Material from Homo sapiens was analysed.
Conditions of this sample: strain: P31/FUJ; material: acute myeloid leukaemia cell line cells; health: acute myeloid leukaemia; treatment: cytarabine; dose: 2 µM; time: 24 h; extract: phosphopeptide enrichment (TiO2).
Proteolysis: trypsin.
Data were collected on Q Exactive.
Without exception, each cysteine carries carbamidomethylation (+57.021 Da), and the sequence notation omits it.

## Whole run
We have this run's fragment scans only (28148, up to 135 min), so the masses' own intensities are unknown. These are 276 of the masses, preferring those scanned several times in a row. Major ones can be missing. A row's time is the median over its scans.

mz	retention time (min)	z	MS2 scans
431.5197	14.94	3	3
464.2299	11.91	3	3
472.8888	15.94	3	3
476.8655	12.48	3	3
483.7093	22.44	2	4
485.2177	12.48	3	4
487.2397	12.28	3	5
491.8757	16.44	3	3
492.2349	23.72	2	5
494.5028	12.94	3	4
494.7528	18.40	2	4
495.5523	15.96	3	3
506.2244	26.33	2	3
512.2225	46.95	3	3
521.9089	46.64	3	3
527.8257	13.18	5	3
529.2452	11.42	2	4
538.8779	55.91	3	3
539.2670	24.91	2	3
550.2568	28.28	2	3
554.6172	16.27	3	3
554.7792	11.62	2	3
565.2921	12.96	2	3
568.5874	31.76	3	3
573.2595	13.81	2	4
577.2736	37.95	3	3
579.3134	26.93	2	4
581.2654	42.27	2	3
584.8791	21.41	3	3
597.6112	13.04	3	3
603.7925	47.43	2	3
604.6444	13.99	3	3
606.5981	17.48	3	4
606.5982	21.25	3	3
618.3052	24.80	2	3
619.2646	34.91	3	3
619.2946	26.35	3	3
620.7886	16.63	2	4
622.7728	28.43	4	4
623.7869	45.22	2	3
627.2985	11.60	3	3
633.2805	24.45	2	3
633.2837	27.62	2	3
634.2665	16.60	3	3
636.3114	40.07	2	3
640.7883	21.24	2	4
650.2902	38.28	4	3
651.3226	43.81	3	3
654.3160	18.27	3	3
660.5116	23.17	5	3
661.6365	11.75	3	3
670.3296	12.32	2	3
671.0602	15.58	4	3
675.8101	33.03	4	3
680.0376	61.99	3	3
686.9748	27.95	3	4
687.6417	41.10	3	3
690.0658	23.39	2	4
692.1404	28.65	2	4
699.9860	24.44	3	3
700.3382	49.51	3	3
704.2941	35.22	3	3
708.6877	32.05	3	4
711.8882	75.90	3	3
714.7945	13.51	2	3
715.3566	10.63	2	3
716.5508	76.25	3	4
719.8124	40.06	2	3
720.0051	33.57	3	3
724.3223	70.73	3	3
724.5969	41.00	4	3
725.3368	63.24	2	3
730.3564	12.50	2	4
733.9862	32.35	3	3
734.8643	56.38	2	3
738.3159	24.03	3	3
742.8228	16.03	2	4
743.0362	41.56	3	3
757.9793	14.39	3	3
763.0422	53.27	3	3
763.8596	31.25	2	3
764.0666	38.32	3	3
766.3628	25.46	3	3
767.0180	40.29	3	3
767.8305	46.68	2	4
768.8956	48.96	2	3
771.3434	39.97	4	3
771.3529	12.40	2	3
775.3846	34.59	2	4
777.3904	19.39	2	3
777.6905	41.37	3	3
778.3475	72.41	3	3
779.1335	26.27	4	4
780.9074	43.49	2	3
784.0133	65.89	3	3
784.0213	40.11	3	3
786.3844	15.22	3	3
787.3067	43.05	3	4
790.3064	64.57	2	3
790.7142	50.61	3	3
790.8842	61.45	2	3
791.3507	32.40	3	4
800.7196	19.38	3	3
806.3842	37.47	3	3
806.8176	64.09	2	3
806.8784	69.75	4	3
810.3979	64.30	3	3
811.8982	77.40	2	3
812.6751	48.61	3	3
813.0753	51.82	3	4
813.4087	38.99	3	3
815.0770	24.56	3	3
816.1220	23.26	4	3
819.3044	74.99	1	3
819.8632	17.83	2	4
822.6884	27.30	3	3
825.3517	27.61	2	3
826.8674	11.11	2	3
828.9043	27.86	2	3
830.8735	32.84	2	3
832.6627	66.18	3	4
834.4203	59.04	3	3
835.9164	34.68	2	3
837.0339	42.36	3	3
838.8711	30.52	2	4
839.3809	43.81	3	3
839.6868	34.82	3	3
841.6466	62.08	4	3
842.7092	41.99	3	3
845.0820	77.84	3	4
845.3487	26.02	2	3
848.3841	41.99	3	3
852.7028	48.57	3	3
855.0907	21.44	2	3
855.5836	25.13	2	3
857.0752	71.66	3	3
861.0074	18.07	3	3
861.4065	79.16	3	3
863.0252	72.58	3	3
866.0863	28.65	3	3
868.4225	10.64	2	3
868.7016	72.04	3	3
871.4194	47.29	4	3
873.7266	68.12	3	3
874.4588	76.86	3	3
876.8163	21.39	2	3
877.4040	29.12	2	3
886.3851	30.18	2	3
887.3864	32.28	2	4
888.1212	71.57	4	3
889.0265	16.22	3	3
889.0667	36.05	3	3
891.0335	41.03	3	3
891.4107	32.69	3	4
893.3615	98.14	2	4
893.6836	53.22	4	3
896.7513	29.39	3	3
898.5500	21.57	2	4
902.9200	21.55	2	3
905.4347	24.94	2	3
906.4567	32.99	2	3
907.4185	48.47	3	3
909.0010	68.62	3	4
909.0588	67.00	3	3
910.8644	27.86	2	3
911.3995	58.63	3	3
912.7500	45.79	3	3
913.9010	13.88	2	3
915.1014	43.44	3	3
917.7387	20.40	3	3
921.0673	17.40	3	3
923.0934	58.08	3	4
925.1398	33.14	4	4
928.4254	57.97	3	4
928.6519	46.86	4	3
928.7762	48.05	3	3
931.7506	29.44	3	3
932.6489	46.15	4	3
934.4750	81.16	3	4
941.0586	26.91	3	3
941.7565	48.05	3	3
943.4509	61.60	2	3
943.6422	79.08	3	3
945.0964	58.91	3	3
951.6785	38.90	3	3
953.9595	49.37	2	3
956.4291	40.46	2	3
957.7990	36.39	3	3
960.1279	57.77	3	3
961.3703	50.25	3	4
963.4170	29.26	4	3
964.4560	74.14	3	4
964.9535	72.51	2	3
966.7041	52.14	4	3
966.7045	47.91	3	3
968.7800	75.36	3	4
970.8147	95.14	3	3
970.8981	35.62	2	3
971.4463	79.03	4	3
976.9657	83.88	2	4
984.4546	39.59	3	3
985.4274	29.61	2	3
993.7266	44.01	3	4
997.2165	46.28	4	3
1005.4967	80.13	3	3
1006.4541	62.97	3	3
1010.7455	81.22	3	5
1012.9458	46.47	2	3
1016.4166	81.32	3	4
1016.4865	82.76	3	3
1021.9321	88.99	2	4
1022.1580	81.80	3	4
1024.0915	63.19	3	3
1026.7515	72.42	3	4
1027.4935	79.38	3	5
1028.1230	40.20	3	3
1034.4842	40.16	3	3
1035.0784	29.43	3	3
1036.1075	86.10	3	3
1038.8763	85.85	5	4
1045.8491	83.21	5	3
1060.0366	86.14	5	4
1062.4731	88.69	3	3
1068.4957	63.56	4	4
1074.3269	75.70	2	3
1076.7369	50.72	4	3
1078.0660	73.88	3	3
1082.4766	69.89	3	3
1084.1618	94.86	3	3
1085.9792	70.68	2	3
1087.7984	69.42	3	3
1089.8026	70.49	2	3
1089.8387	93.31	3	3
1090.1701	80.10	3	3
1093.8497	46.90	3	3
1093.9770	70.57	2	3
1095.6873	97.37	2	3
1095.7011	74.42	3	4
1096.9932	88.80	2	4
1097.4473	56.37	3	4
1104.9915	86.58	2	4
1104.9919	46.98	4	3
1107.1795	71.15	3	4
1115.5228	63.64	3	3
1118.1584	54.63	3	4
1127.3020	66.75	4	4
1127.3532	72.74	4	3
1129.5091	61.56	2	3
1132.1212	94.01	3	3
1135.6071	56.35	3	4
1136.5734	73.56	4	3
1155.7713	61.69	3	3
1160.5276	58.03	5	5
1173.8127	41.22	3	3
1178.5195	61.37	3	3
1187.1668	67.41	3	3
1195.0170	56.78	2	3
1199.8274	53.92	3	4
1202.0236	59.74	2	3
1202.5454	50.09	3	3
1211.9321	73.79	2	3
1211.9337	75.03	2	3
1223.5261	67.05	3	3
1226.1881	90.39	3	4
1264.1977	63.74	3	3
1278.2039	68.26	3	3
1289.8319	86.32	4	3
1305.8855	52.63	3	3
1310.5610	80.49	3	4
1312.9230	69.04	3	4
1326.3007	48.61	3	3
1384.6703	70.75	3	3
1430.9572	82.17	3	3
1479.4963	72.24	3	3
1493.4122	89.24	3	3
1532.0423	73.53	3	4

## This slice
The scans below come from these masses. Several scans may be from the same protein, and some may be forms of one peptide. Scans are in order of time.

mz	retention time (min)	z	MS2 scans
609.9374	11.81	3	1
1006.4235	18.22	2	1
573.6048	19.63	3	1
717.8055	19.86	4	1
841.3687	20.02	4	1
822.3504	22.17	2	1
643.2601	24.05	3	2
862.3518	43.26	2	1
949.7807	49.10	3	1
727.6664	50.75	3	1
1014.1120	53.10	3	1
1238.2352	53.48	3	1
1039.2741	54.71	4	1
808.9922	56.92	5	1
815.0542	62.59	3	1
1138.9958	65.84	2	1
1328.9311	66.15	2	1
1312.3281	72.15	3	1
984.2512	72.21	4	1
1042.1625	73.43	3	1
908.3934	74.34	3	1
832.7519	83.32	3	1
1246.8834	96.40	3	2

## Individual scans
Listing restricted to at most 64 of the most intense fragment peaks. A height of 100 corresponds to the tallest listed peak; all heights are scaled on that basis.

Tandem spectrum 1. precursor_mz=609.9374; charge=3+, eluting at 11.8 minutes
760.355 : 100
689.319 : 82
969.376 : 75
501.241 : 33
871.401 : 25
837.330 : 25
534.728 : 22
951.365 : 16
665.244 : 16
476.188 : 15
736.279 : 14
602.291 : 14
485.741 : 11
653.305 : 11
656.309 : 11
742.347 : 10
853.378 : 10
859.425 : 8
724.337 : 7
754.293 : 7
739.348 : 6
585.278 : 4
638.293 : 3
Sequence: RQSS[Phospho]GSATNVASTPDNR
Certainty: 40%
Other contenders: RQS[Phospho]SGSATNVASTPDNR, probability 40%; RQSSGS[Phospho]ATNVASTPDNR, probability 10%
The site of the modification is ambiguous.
Peak assignments, assuming the first:
- y7, 760.355
- y6, 689.319
- b9, 969.376
- y4, 501.241
- b9-H3PO4, 871.401
- b8-H2O, 837.330
- b10++, 534.728
- b9-H2O, 951.365
- b6-H2O, 665.244
- b9-H2O++, 476.188
- b7-H2O, 736.279
- y5, 602.291
- b10-H3PO4++, 485.741
- b7-H3PO4, 656.309
- y7-H2O, 742.347
- y8, 859.425
- b7, 754.293
- b6-H3PO4, 585.278

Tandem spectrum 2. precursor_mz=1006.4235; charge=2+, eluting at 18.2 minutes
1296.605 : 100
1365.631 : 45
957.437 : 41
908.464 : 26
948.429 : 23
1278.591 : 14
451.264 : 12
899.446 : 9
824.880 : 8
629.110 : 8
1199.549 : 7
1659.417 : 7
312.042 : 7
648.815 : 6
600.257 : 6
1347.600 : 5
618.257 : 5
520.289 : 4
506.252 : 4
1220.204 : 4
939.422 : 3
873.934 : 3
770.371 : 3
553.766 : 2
Sequence: S[Phospho]PVGKS[Phospho]PPSTGSTYGSSQK
Certainty: 90%
Other contenders: none
Peak assignments:
- y13, 1296.605
- y14-H3PO4, 1365.631
- prec-H3PO4++, 957.437
- y13-H2O, 1278.591
- b5-H3PO4, 451.264
- y16++, 824.880
- y12, 1199.549
- y13++, 648.815
- b6-H3PO4, 618.257
- y5, 506.252
- y18-H3PO4++, 873.934
- y7, 770.371

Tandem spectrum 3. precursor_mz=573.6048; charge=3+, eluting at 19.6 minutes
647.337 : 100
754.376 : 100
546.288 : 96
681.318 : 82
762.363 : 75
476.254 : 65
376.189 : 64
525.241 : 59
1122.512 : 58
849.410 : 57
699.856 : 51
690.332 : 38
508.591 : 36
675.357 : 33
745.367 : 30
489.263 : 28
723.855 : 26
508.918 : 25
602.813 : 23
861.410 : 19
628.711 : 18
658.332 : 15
Sequence: IKEKGS[Phospho]FSDTGLGDGK
Certainty: 85%
Other contenders: IKEKGSFS[Phospho]DTGLGDGK, probability 15%
The site of the modification is ambiguous.
Peak assignments, assuming the first:
- y7, 647.337
- y15-H3PO4++, 754.376
- y6, 546.288
- y8, 762.363
- y4, 376.189
- y12-H3PO4, 1122.512
- y9, 849.410
- y14-H3PO4++, 690.332
- y5, 489.263

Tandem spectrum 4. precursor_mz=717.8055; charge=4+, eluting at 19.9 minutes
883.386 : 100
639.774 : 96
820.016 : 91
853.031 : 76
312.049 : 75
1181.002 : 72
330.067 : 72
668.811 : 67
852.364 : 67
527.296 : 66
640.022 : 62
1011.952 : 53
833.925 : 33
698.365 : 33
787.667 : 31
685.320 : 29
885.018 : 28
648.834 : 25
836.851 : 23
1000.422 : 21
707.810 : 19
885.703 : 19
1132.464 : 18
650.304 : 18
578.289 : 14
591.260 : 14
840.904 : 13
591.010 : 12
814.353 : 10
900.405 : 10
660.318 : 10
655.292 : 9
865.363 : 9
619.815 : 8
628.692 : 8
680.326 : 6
Sequence: SKPPPTY[Phospho]ESEEEDKCKPMSYEEK
Certainty: 40%
Other contenders: SKPPPTYES[Phospho]EEEDKCKPMSYEEK, probability 25%; SKPPPT[Phospho]YESEEEDKCKPMSYEEK, probability 10%; S[Phospho]KPPPTYESEEEDKCKPMSYEEK, probability 10%
The site of the modification is ambiguous.
Peak assignments, assuming the first:
- y7, 883.386
- y21+++, 885.018
- y13++, 836.851
- y16-H2O++, 1000.422
- y11++, 707.810
- y10++, 650.304
- y5, 655.292
- y7-H2O, 865.363

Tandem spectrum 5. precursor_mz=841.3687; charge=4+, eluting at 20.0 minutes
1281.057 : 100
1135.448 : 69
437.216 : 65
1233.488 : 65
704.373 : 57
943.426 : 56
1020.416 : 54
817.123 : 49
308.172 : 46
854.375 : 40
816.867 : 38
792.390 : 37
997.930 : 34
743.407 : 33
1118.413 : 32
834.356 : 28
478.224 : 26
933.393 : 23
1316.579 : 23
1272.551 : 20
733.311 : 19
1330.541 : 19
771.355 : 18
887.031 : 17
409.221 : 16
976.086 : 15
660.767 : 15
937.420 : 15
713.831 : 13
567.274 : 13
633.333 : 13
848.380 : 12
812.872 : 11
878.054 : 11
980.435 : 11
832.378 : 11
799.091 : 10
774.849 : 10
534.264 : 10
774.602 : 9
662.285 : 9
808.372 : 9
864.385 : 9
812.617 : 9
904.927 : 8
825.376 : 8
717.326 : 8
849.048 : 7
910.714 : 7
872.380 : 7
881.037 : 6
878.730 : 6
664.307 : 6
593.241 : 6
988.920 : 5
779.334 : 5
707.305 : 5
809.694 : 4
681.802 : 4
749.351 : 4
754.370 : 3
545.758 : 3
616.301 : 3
Sequence: VAHEPVAPPEDKESESEAKVDGETAS[Phospho]DSESR
Certainty: 90%
Other contenders: VAHEPVAPPEDKESESEAKVDGET[Phospho]ASDSESR, probability 5%
The site of the modification is ambiguous.
Peak assignments, assuming the first:
- y24-H3PO4++, 1281.057
- y11-H3PO4, 1135.448
- b4, 437.216
- b7, 704.373
- b18-NH3++, 943.426
- y10-H3PO4, 1020.416
- prec-H3PO4++++ M+1, 817.123
- b3, 308.172
- prec-H3PO4++++, 816.867
- y19-H3PO4++, 997.930
- y10, 1118.413
- y8-H3PO4, 834.356
- y4, 478.224
- y18-H3PO4++, 933.393
- y25-H3PO4++, 1316.579
- y7-H3PO4, 733.311
- y24+++, 887.031
- a4, 409.221
- y27+++, 976.086
- int PPEDK, 567.274
- b6, 633.333
- b5, 534.264
- y6-H3PO4, 662.285
- b15++, 808.372
- y16-H3PO4++, 825.376
- y14-H3PO4++, 717.326
- y25+++, 910.714
- y5, 593.241
- y21+++, 779.334
- y13-H3PO4++, 681.802

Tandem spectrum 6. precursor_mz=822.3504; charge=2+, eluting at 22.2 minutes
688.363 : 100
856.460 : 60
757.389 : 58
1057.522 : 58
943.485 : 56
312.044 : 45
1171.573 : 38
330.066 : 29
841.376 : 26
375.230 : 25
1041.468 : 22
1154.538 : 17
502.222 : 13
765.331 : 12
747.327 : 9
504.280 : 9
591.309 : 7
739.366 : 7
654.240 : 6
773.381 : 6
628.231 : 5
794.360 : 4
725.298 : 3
Sequence: ESSANNSVS[Phospho]PSESLR
Certainty: 99%
Other contenders: none
Peak assignments:
- y6, 688.363
- y8-H3PO4, 856.460
- y7-H3PO4, 757.389
- y10-H3PO4, 1057.522
- y9-H3PO4, 943.485
- y11-H3PO4, 1171.573
- y3, 375.230
- y9, 1041.468
- y4, 504.280
- y5, 591.309

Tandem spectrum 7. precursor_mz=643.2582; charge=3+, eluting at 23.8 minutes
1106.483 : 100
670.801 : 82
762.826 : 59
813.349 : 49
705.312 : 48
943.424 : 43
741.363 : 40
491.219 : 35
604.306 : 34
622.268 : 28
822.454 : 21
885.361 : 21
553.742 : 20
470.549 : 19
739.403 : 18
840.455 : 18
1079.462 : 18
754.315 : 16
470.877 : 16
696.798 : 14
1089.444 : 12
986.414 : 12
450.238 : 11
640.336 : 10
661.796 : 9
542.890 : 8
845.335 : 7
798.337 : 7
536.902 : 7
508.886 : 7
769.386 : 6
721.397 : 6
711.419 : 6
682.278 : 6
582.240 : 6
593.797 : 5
Sequence: GFTDS[Phospho]PHYSDHLNDSR
Certainty: 99%
Other contenders: none
Peak assignments:
- y9, 1106.483
- y11++, 670.801
- y13-H3PO4++, 762.826
- y14-H3PO4++, 813.349
- y12-H3PO4++, 705.312
- y8, 943.424
- y6, 741.363
- y4, 491.219
- y5, 604.306
- y10++, 622.268
- y9++, 553.742
- y12++, 754.315
- b10-H3PO4, 1089.444
- y11-H2O++, 661.796

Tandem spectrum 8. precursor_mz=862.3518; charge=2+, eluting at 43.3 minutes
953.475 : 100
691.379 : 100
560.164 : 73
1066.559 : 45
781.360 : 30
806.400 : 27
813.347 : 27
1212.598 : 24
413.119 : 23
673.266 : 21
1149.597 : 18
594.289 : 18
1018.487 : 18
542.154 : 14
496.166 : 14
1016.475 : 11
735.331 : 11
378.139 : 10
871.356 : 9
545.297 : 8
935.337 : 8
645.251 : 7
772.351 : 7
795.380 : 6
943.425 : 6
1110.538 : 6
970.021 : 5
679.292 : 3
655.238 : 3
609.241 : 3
Sequence: [Acetyl]-S[Phospho]GDEM[Oxidation]IFDPTMSKK
Certainty: 90%
Other contenders: none
Peak assignments:
- y8, 953.475
- y6, 691.379
- b5-H3PO4, 560.164
- y9, 1066.559
- y7, 806.400
- prec-H3PO4++, 813.347
- y10-CH4SO, 1149.597
- b8-H3PO4, 935.337

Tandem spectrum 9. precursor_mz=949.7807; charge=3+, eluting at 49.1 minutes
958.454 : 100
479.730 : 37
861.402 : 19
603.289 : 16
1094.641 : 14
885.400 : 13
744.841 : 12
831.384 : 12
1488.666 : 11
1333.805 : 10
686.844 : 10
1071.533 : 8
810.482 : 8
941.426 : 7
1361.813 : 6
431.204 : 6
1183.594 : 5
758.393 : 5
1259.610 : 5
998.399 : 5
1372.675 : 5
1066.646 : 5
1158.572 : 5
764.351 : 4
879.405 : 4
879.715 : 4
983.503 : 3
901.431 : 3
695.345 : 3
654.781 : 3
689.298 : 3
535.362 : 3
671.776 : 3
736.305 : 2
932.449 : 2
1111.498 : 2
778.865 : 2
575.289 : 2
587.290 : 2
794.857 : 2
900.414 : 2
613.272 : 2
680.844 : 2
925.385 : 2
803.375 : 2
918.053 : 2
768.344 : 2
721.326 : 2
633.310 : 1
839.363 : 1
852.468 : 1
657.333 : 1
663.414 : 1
Sequence: LSYPPHSVS[Phospho]PTDINTSLPPMSSFHR
Certainty: 55%
Other contenders: LSYPPHS[Phospho]VSPTDINTSLPPMSSFHR, probability 20%; LSYPPHSVSPT[Phospho]DINTSLPPMSSFHR, probability 10%
The site of the modification is ambiguous.
Peak assignments, assuming the first:
- y8, 958.454
- y8++, 479.730
- y7, 861.402
- y9, 1071.533
- y8-NH3, 941.426
- y7++, 431.204
- y11, 1259.610
- y10, 1158.572
- y6, 764.351
- b6, 695.345
- b14++, 794.857
- y5, 633.310

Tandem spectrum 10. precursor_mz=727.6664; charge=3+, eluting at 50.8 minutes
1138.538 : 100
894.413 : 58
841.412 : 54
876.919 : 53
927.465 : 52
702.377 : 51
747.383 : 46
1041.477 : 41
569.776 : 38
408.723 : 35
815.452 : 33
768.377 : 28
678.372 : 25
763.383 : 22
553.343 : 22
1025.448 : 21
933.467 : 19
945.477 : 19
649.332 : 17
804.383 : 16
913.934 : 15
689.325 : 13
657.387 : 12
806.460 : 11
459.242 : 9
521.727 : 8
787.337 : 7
Sequence: LGAHEGLS[Phospho]PTPFMNSNLMGK
Certainty: 90%
Other contenders: none
Peak assignments:
- y10, 1138.538
- y8, 894.413
- b8-H3PO4, 747.383
- y9, 1041.477
- y10++, 569.776
- y7, 763.383
- b10-H2O, 1025.448
- b10-H3PO4, 945.477
- y6, 649.332

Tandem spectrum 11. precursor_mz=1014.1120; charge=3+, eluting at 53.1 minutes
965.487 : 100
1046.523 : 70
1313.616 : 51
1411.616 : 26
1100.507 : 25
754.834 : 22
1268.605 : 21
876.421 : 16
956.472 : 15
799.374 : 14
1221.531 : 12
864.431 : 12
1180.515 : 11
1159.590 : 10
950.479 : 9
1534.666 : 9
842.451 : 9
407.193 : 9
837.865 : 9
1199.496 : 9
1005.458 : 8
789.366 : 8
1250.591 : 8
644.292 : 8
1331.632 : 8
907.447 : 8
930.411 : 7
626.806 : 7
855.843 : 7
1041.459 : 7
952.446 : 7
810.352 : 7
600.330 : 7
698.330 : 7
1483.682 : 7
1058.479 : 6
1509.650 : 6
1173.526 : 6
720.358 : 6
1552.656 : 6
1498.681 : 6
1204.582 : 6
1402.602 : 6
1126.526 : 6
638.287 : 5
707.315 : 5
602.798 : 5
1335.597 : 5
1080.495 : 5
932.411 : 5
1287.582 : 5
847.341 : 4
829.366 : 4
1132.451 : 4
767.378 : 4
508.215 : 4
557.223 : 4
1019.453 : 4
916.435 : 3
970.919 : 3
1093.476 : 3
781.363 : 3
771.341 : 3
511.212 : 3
Sequence: HSPAPPPDPGFPAPS[Phospho]PPPADS[Phospho]PSEGFSLK
Certainty: 80%
Other contenders: none
Peak assignments:
- y13-H3PO4, 1313.616
- y13, 1411.616
- b11, 1100.507
- y14++, 754.834
- b13, 1268.605
- b20-H3PO4++, 956.472
- b8, 799.374
- y8, 864.431
- int PPPD, 407.193
- y16-H3PO4++, 837.865
- y11-H2O, 1199.496
- b20++, 1005.458
- b13-H2O, 1250.591
- y7, 767.378
- y18++, 970.919
- b8-H2O, 781.363

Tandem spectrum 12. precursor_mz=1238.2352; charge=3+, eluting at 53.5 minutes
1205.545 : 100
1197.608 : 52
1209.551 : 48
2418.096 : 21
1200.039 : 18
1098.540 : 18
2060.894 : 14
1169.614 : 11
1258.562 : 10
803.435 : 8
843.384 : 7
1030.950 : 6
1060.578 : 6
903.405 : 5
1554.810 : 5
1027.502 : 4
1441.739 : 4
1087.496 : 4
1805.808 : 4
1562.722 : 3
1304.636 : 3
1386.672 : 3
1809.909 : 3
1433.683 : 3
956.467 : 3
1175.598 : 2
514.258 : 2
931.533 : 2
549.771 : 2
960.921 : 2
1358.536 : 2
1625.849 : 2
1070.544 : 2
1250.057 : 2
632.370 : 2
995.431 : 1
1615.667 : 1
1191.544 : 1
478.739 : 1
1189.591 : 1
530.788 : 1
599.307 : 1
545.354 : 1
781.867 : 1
Sequence: IRAEEEDLAAVPFLAS[Phospho]DNEEEEDEKGNSGSLIR
Certainty: 99%
Other contenders: none
Peak assignments:
- b11, 1197.608
- y22-H3PO4++, 1209.551
- y22-H3PO4, 2418.096
- b10, 1098.540
- y19-H3PO4, 2060.894
- a11, 1169.614
- y8, 803.435
- b7, 843.384
- y19-H3PO4++, 1030.950
- y10, 1060.578
- y16++, 903.405
- b14, 1554.810
- b9, 1027.502
- b13, 1441.739
- y20-H3PO4++, 1087.496
- y16, 1805.808
- y14, 1562.722
- y12, 1304.636
- y26-H3PO4++, 1386.672
- b17-H3PO4, 1809.909
- y13, 1433.683
- b8, 956.467
- y11, 1175.598
- b9++, 514.258
- y9, 931.533
- b10++, 549.771
- y17++, 960.921
- b15, 1625.849
- a10, 1070.544
- y6, 632.370
- y18-H3PO4++, 995.431
- b8++, 478.739
- y10++, 530.788
- b5, 599.307
- y14++, 781.867

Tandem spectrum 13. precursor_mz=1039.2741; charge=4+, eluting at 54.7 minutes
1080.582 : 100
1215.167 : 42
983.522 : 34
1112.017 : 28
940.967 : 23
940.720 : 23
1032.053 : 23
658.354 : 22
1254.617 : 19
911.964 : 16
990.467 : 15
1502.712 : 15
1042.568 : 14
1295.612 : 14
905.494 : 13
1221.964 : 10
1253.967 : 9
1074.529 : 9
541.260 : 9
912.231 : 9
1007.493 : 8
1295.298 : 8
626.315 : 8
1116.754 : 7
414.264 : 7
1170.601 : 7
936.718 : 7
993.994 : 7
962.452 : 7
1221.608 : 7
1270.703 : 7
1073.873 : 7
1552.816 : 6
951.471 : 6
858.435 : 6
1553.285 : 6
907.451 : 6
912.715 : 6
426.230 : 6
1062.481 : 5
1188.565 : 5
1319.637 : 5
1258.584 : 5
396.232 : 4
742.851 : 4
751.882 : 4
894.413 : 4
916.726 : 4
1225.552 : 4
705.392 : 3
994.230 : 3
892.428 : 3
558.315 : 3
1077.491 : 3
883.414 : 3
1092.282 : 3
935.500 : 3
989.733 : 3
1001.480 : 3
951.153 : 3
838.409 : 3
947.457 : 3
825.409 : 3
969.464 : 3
Sequence: NAPLPSLQNGPNT[Phospho]PNKPSSPPPPQQFVVQHSLFGSPVAK
Certainty: 40%
Other contenders: NAPLPSLQNGPNTPNKPSS[Phospho]PPPPQQFVVQHSLFGSPVAK, probability 30%; NAPLPSLQNGPNTPNKPS[Phospho]SPPPPQQFVVQHSLFGSPVAK, probability 10%; NAPLPS[Phospho]LQNGPNTPNKPSSPPPPQQFVVQHSLFGSPVAK, probability 5%
The site of the modification is ambiguous.
Peak assignments, assuming the first:
- y20++, 1080.582
- y18++, 983.522
- y19++, 1032.053
- y10, 1042.568
- y9, 905.494
- y4, 414.264
- y30+++, 1073.873
- b4, 396.232
- y7, 705.392
- y6, 558.315
- b9, 935.500

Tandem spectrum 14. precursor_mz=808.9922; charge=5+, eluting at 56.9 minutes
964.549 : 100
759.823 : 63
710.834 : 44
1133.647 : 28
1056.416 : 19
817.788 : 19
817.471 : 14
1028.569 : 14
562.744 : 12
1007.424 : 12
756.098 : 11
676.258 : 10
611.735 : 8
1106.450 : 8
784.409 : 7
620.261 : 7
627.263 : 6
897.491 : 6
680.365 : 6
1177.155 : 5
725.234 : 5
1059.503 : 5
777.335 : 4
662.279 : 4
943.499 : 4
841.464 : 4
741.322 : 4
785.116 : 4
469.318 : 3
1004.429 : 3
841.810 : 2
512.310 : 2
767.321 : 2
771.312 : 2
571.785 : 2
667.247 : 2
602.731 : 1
Sequence: RLLEDS[Phospho]DS[Phospho]EDEAAPSPLQPALRPNPTAILDEAPKPK
Certainty: 55%
Other contenders: RLLEDS[Phospho]DSEDEAAPS[Phospho]PLQPALRPNPTAILDEAPKPK, probability 15%; RLLEDSDS[Phospho]EDEAAPS[Phospho]PLQPALRPNPTAILDEAPKPK, probability 15%
The site of the modification is ambiguous.
Peak assignments, assuming the first:
- y18++, 964.549
- y21++, 1133.647
- y23+++, 817.471
- y19++, 1028.569
- y21+++, 756.098
- b11-H3PO4++, 676.258
- b10-H3PO4++, 611.735
- y7, 784.409
- y8, 897.491
- y22++, 1177.155
- b11++, 725.234
- y22+++, 785.116
- y4, 469.318
- b4, 512.310

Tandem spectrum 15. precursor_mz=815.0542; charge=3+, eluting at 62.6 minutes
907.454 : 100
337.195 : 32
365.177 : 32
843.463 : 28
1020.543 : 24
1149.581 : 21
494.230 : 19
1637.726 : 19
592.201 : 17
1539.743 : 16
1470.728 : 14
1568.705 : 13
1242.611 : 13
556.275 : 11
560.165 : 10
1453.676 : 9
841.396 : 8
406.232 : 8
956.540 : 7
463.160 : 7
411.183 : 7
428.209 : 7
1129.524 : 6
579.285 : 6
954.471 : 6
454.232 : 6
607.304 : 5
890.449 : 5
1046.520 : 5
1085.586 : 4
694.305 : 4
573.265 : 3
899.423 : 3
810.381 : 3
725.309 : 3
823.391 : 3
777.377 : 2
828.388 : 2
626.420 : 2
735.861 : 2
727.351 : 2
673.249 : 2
Sequence: LNEAQPSTIATSMRDS[Phospho]LIDSLT
Certainty: 20%
Other contenders: LNEAQPSTIATSMRDSLIDS[Phospho]LT, probability 15%; LNEAQPSTIATS[Phospho]MRDSLIDSLT, probability 10%; LNEAQPSTIAT[Phospho]SMRDSLIDSLT, probability 5%
The site of the modification is ambiguous.
Peak assignments, assuming the first:
- b5, 556.275
- b8, 841.396
- b4-NH3, 411.183
- b4, 428.209
- b9, 954.471
- b17-H3PO4++, 899.423
- y7-H2O, 810.381
- b8-H2O, 823.391
- y7, 828.388

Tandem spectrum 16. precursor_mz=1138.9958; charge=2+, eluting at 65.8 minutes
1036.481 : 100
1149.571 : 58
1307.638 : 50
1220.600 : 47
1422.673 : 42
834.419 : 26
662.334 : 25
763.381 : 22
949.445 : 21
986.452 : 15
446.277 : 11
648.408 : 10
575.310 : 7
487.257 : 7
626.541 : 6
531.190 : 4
Sequence: IIS[Phospho]ENSMDSAISDATSELEGK
Certainty: 70%
Other contenders: IISENS[Phospho]MDSAISDATSELEGK, probability 30%
The site of the modification is ambiguous.
Peak assignments, assuming the first:
- y10, 1036.481
- y11, 1149.571
- y13, 1307.638
- y12, 1220.600
- y14, 1422.673
- y8, 834.419
- y6, 662.334
- y7, 763.381
- y9, 949.445
- y5, 575.310

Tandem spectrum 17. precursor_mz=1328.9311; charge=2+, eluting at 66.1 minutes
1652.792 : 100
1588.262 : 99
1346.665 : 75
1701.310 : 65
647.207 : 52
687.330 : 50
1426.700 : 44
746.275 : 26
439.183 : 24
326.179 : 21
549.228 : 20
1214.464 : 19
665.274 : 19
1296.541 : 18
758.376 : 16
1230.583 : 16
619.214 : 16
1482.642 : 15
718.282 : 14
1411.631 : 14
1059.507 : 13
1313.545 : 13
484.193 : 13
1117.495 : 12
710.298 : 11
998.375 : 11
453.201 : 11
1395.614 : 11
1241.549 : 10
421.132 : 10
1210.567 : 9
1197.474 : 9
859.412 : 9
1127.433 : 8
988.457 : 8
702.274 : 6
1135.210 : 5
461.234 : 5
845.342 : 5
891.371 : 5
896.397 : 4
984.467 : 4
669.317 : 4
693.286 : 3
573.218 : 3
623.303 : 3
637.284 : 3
Sequence: no peptide assigned

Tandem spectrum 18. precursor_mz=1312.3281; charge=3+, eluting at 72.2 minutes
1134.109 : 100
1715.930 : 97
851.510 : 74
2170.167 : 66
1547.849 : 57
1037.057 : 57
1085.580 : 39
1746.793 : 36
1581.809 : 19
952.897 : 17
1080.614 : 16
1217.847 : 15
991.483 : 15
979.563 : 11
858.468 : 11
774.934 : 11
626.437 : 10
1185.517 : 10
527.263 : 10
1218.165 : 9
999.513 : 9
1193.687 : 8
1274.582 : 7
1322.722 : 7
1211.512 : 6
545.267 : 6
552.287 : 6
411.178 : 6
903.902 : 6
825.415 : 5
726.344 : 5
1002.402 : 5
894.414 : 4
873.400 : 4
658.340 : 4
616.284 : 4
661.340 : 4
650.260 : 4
Sequence: SQLSFLPTEAQAQVS[Phospho]PPPPYPAPQELTQPLLQQPR at M+1
Certainty: 30%
Other contenders: S[Phospho]QLSFLPTEAQAQVSPPPPYPAPQELTQPLLQQPR at M+1, probability 20%; SQLS[Phospho]FLPTEAQAQVSPPPPYPAPQELTQPLLQQPR at M+1, probability 20%; SQLSFLPT[Phospho]EAQAQVSPPPPYPAPQELTQPLLQQPR at M+1, probability 15%
The site of the modification is ambiguous.
Peak assignments, assuming the first:
- y20++, 1134.109
- y15, 1715.930
- y7, 851.510
- y19, 2170.167
- y13, 1547.849
- y18++, 1037.057
- y19++, 1085.580
- b16-H2O, 1746.793
- y9, 1080.614
- y8, 979.563
- y15++, 858.468
- y22-H3PO4++, 1218.165
- y10, 1193.687
- y11, 1322.722
- b5-H2O, 545.267

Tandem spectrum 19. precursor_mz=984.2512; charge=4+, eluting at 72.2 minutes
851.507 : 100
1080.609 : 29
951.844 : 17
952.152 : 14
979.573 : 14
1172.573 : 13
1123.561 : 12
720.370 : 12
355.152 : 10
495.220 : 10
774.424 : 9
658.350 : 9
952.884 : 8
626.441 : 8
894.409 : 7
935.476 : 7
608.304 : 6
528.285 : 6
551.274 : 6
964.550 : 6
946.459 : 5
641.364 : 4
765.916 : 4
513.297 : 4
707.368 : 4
Sequence: SQLSFLPTEAQAQVSPPPPY[Phospho]PAPQELTQPLLQQPR
Certainty: 25%
Other contenders: S[Phospho]QLSFLPTEAQAQVSPPPPYPAPQELTQPLLQQPR, probability 10%; SQLSFLPTEAQAQVS[Phospho]PPPPYPAPQELTQPLLQQPR, probability 10%; SQLS[Phospho]FLPTEAQAQVSPPPPYPAPQELTQPLLQQPR, probability 10%
The site of the modification is ambiguous.
Peak assignments, assuming the first:
- y7, 851.507
- y9, 1080.609
- y8, 979.573
- y13++, 774.424
- b6-H2O, 658.350
- y4, 528.285
- y5, 641.364
- y13-NH3++, 765.916

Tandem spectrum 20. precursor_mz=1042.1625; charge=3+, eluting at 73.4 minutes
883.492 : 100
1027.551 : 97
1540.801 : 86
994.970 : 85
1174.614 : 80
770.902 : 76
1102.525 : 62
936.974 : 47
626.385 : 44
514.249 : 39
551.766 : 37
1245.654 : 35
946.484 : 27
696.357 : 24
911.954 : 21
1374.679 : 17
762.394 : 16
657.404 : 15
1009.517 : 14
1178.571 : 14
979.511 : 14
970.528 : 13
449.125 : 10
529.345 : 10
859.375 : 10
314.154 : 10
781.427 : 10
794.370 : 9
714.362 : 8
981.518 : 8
Sequence: ALEEALSIQT[Phospho]PPSS[Phospho]PPTAFGSPEGAGALLR
Certainty: 75%
Other contenders: ALEEALSIQT[Phospho]PPS[Phospho]SPPTAFGSPEGAGALLR, probability 10%; ALEEALS[Phospho]IQTPPSS[Phospho]PPTAFGSPEGAGALLR, probability 5%
The site of the modification is ambiguous.
Peak assignments, assuming the first:
- y9, 883.492
- y11, 1027.551
- y16, 1540.801
- y20++, 994.970
- y12, 1174.614
- y16++, 770.902
- b5, 514.249
- y13, 1245.654
- b7-H2O, 696.357
- y16-NH3++, 762.394
- y7, 657.404
- y10, 970.528
- y5, 529.345
- b7, 714.362

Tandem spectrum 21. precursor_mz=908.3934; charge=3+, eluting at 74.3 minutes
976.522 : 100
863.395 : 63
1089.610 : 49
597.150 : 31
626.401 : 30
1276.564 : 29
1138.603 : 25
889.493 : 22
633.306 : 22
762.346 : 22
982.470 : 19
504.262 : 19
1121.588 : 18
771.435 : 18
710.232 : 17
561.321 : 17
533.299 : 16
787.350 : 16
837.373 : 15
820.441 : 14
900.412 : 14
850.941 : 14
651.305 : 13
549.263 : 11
Sequence: LVGSGFPLPS[Phospho]SDLDDS[Phospho]LTEEIDEK
Certainty: 25%
Other contenders: LVGSGFPLPSS[Phospho]DLDDS[Phospho]LTEEIDEK, probability 20%; LVGSGFPLPS[Phospho]S[Phospho]DLDDSLTEEIDEK, probability 10%
The site of the modification is ambiguous.
Peak assignments, assuming the first:
- y7, 863.395
- y5, 633.306
- y6, 762.346
- y4, 504.262
- b8, 771.435

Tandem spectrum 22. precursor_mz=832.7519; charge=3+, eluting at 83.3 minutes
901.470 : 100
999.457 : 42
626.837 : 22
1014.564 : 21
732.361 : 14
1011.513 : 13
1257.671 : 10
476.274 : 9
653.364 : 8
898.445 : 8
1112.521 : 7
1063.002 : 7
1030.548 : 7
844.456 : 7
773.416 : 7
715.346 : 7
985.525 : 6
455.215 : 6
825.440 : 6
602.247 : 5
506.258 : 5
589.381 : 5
Sequence: QLTEM[Oxidation]LPSILNQLGADS[Phospho]LTSLR
Certainty: 45%
Other contenders: QLTEM[Oxidation]LPSILNQLGADSLTS[Phospho]LR, probability 25%; QLTEM[Oxidation]LPSILNQLGADSLT[Phospho]SLR, probability 15%
The site of the modification is ambiguous.
Peak assignments, assuming the first:
- y9-H3PO4, 901.470
- y9, 999.457
- y10-H3PO4, 1014.564
- b6, 732.361
- b9-H2O, 1011.513
- y4, 476.274
- int PSILNQ, 653.364
- b8-H2O, 898.445
- y10, 1112.521
- y8-H3PO4, 844.456
- y7-H3PO4, 773.416
- b6-NH3, 715.346
- b4-NH3, 455.215
- b5-NH3, 602.247

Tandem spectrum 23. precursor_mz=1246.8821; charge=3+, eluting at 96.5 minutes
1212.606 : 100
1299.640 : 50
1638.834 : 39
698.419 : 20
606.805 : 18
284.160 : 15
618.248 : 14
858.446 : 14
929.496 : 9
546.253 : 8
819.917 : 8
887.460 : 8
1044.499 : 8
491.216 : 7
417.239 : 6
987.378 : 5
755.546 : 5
Sequence: [Acetyl]-AAVFDLDLETEEGS[Phospho]EGEGEPELSPADACPLAELR
Certainty: 50%
Other contenders: [Acetyl]-AAVFDLDLET[Phospho]EEGSEGEGEPELSPADACPLAELR, probability 35%
The site of the modification is ambiguous.
Peak assignments, assuming the first:
- y11, 1212.606
- y12, 1299.640
- y15, 1638.834
- y6, 698.419
- y11++, 606.805
- b3, 284.160
- y7, 858.446
- y8, 929.496
- b5, 546.253
- y15++, 819.917
- b8, 887.460
- y9, 1044.499
- int FDLD, 491.216
- y3, 417.239

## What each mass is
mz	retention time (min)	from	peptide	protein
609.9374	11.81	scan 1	RQSS[Phospho]GSATNVASTPDNR (site uncertain)	CLASP1
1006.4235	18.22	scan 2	S[Phospho]PVGKS[Phospho]PPSTGSTYGSSQK	THRAP3
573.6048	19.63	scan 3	IKEKGS[Phospho]FSDTGLGDGK (site uncertain)	THRAP3
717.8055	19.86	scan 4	SKPPPTY[Phospho]ESEEEDKCKPMSYEEK (site uncertain)	BRD4
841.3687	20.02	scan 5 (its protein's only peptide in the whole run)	VAHEPVAPPEDKESESEAKVDGETAS[Phospho]DSESR (site uncertain)	CDS2 (rests on one peptide)
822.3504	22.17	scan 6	ESSANNSVS[Phospho]PSESLR	TLE3
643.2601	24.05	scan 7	GFTDS[Phospho]PHYSDHLNDSR	TCF12
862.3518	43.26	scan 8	[Acetyl]-S[Phospho]GDEM[Oxidation]IFDPTMSKK	EIF2S2
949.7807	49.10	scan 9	LSYPPHSVS[Phospho]PTDINTSLPPMSSFHR (site uncertain)	TCF12
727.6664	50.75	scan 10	LGAHEGLS[Phospho]PTPFMNSNLMGK	TCF12
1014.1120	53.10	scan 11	HSPAPPPDPGFPAPS[Phospho]PPPADS[Phospho]PSEGFSLK (uncertain)	ARHGEF18, if the peptide is right
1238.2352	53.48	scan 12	IRAEEEDLAAVPFLAS[Phospho]DNEEEEDEKGNSGSLIR	HERC2
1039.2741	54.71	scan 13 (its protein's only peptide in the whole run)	NAPLPSLQNGPNT[Phospho]PNKPSSPPPPQQFVVQHSLFGSPVAK (site uncertain)	MRTFB (rests on one peptide)
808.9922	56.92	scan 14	RLLEDS[Phospho]DS[Phospho]EDEAAPSPLQPALRPNPTAILDEAPKPK (site uncertain)	YJU2
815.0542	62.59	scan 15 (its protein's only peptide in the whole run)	LNEAQPSTIATSMRDS[Phospho]LIDSLT (only a guess)	EIF6, if the peptide is right (rests on one peptide)
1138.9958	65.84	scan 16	IIS[Phospho]ENSMDSAISDATSELEGK (site uncertain)	SETD2
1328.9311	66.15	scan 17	no label	-
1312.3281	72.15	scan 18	SQLSFLPTEAQAQVS[Phospho]PPPPYPAPQELTQPLLQQPR at M+1 (site uncertain)	CRTC3
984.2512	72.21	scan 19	SQLSFLPTEAQAQVSPPPPY[Phospho]PAPQELTQPLLQQPR (only a guess)	CRTC3, if the peptide is right
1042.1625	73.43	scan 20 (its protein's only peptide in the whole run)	ALEEALSIQT[Phospho]PPSS[Phospho]PPTAFGSPEGAGALLR (site uncertain)	TNIP1 (rests on one peptide)
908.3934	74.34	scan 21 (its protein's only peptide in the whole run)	LVGSGFPLPS[Phospho]SDLDDS[Phospho]LTEEIDEK (only a guess)	MSANTD4, if the peptide is right (rests on one peptide)
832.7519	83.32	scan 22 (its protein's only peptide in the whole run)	QLTEM[Oxidation]LPSILNQLGADS[Phospho]LTSLR (site uncertain)	BTF3 (rests on one peptide)
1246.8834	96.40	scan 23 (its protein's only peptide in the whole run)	[Acetyl]-AAVFDLDLETEEGS[Phospho]EGEGEPELSPADACPLAELR (site uncertain)	RPS6KB2 (rests on one peptide)

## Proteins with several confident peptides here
- Scans 2 and 3: 2 peptides of Thyroid hormone receptor-associated protein 3 (THRAP3, Q9Y2W1). These scans cover residues 315-333 and 372-387 of its 955 residues.
- Scans 7, 9 and 10: 3 peptides of Transcription factor 12 (TCF12, Q99081). These scans cover residues 75-110 and 275-299 of its 682 residues.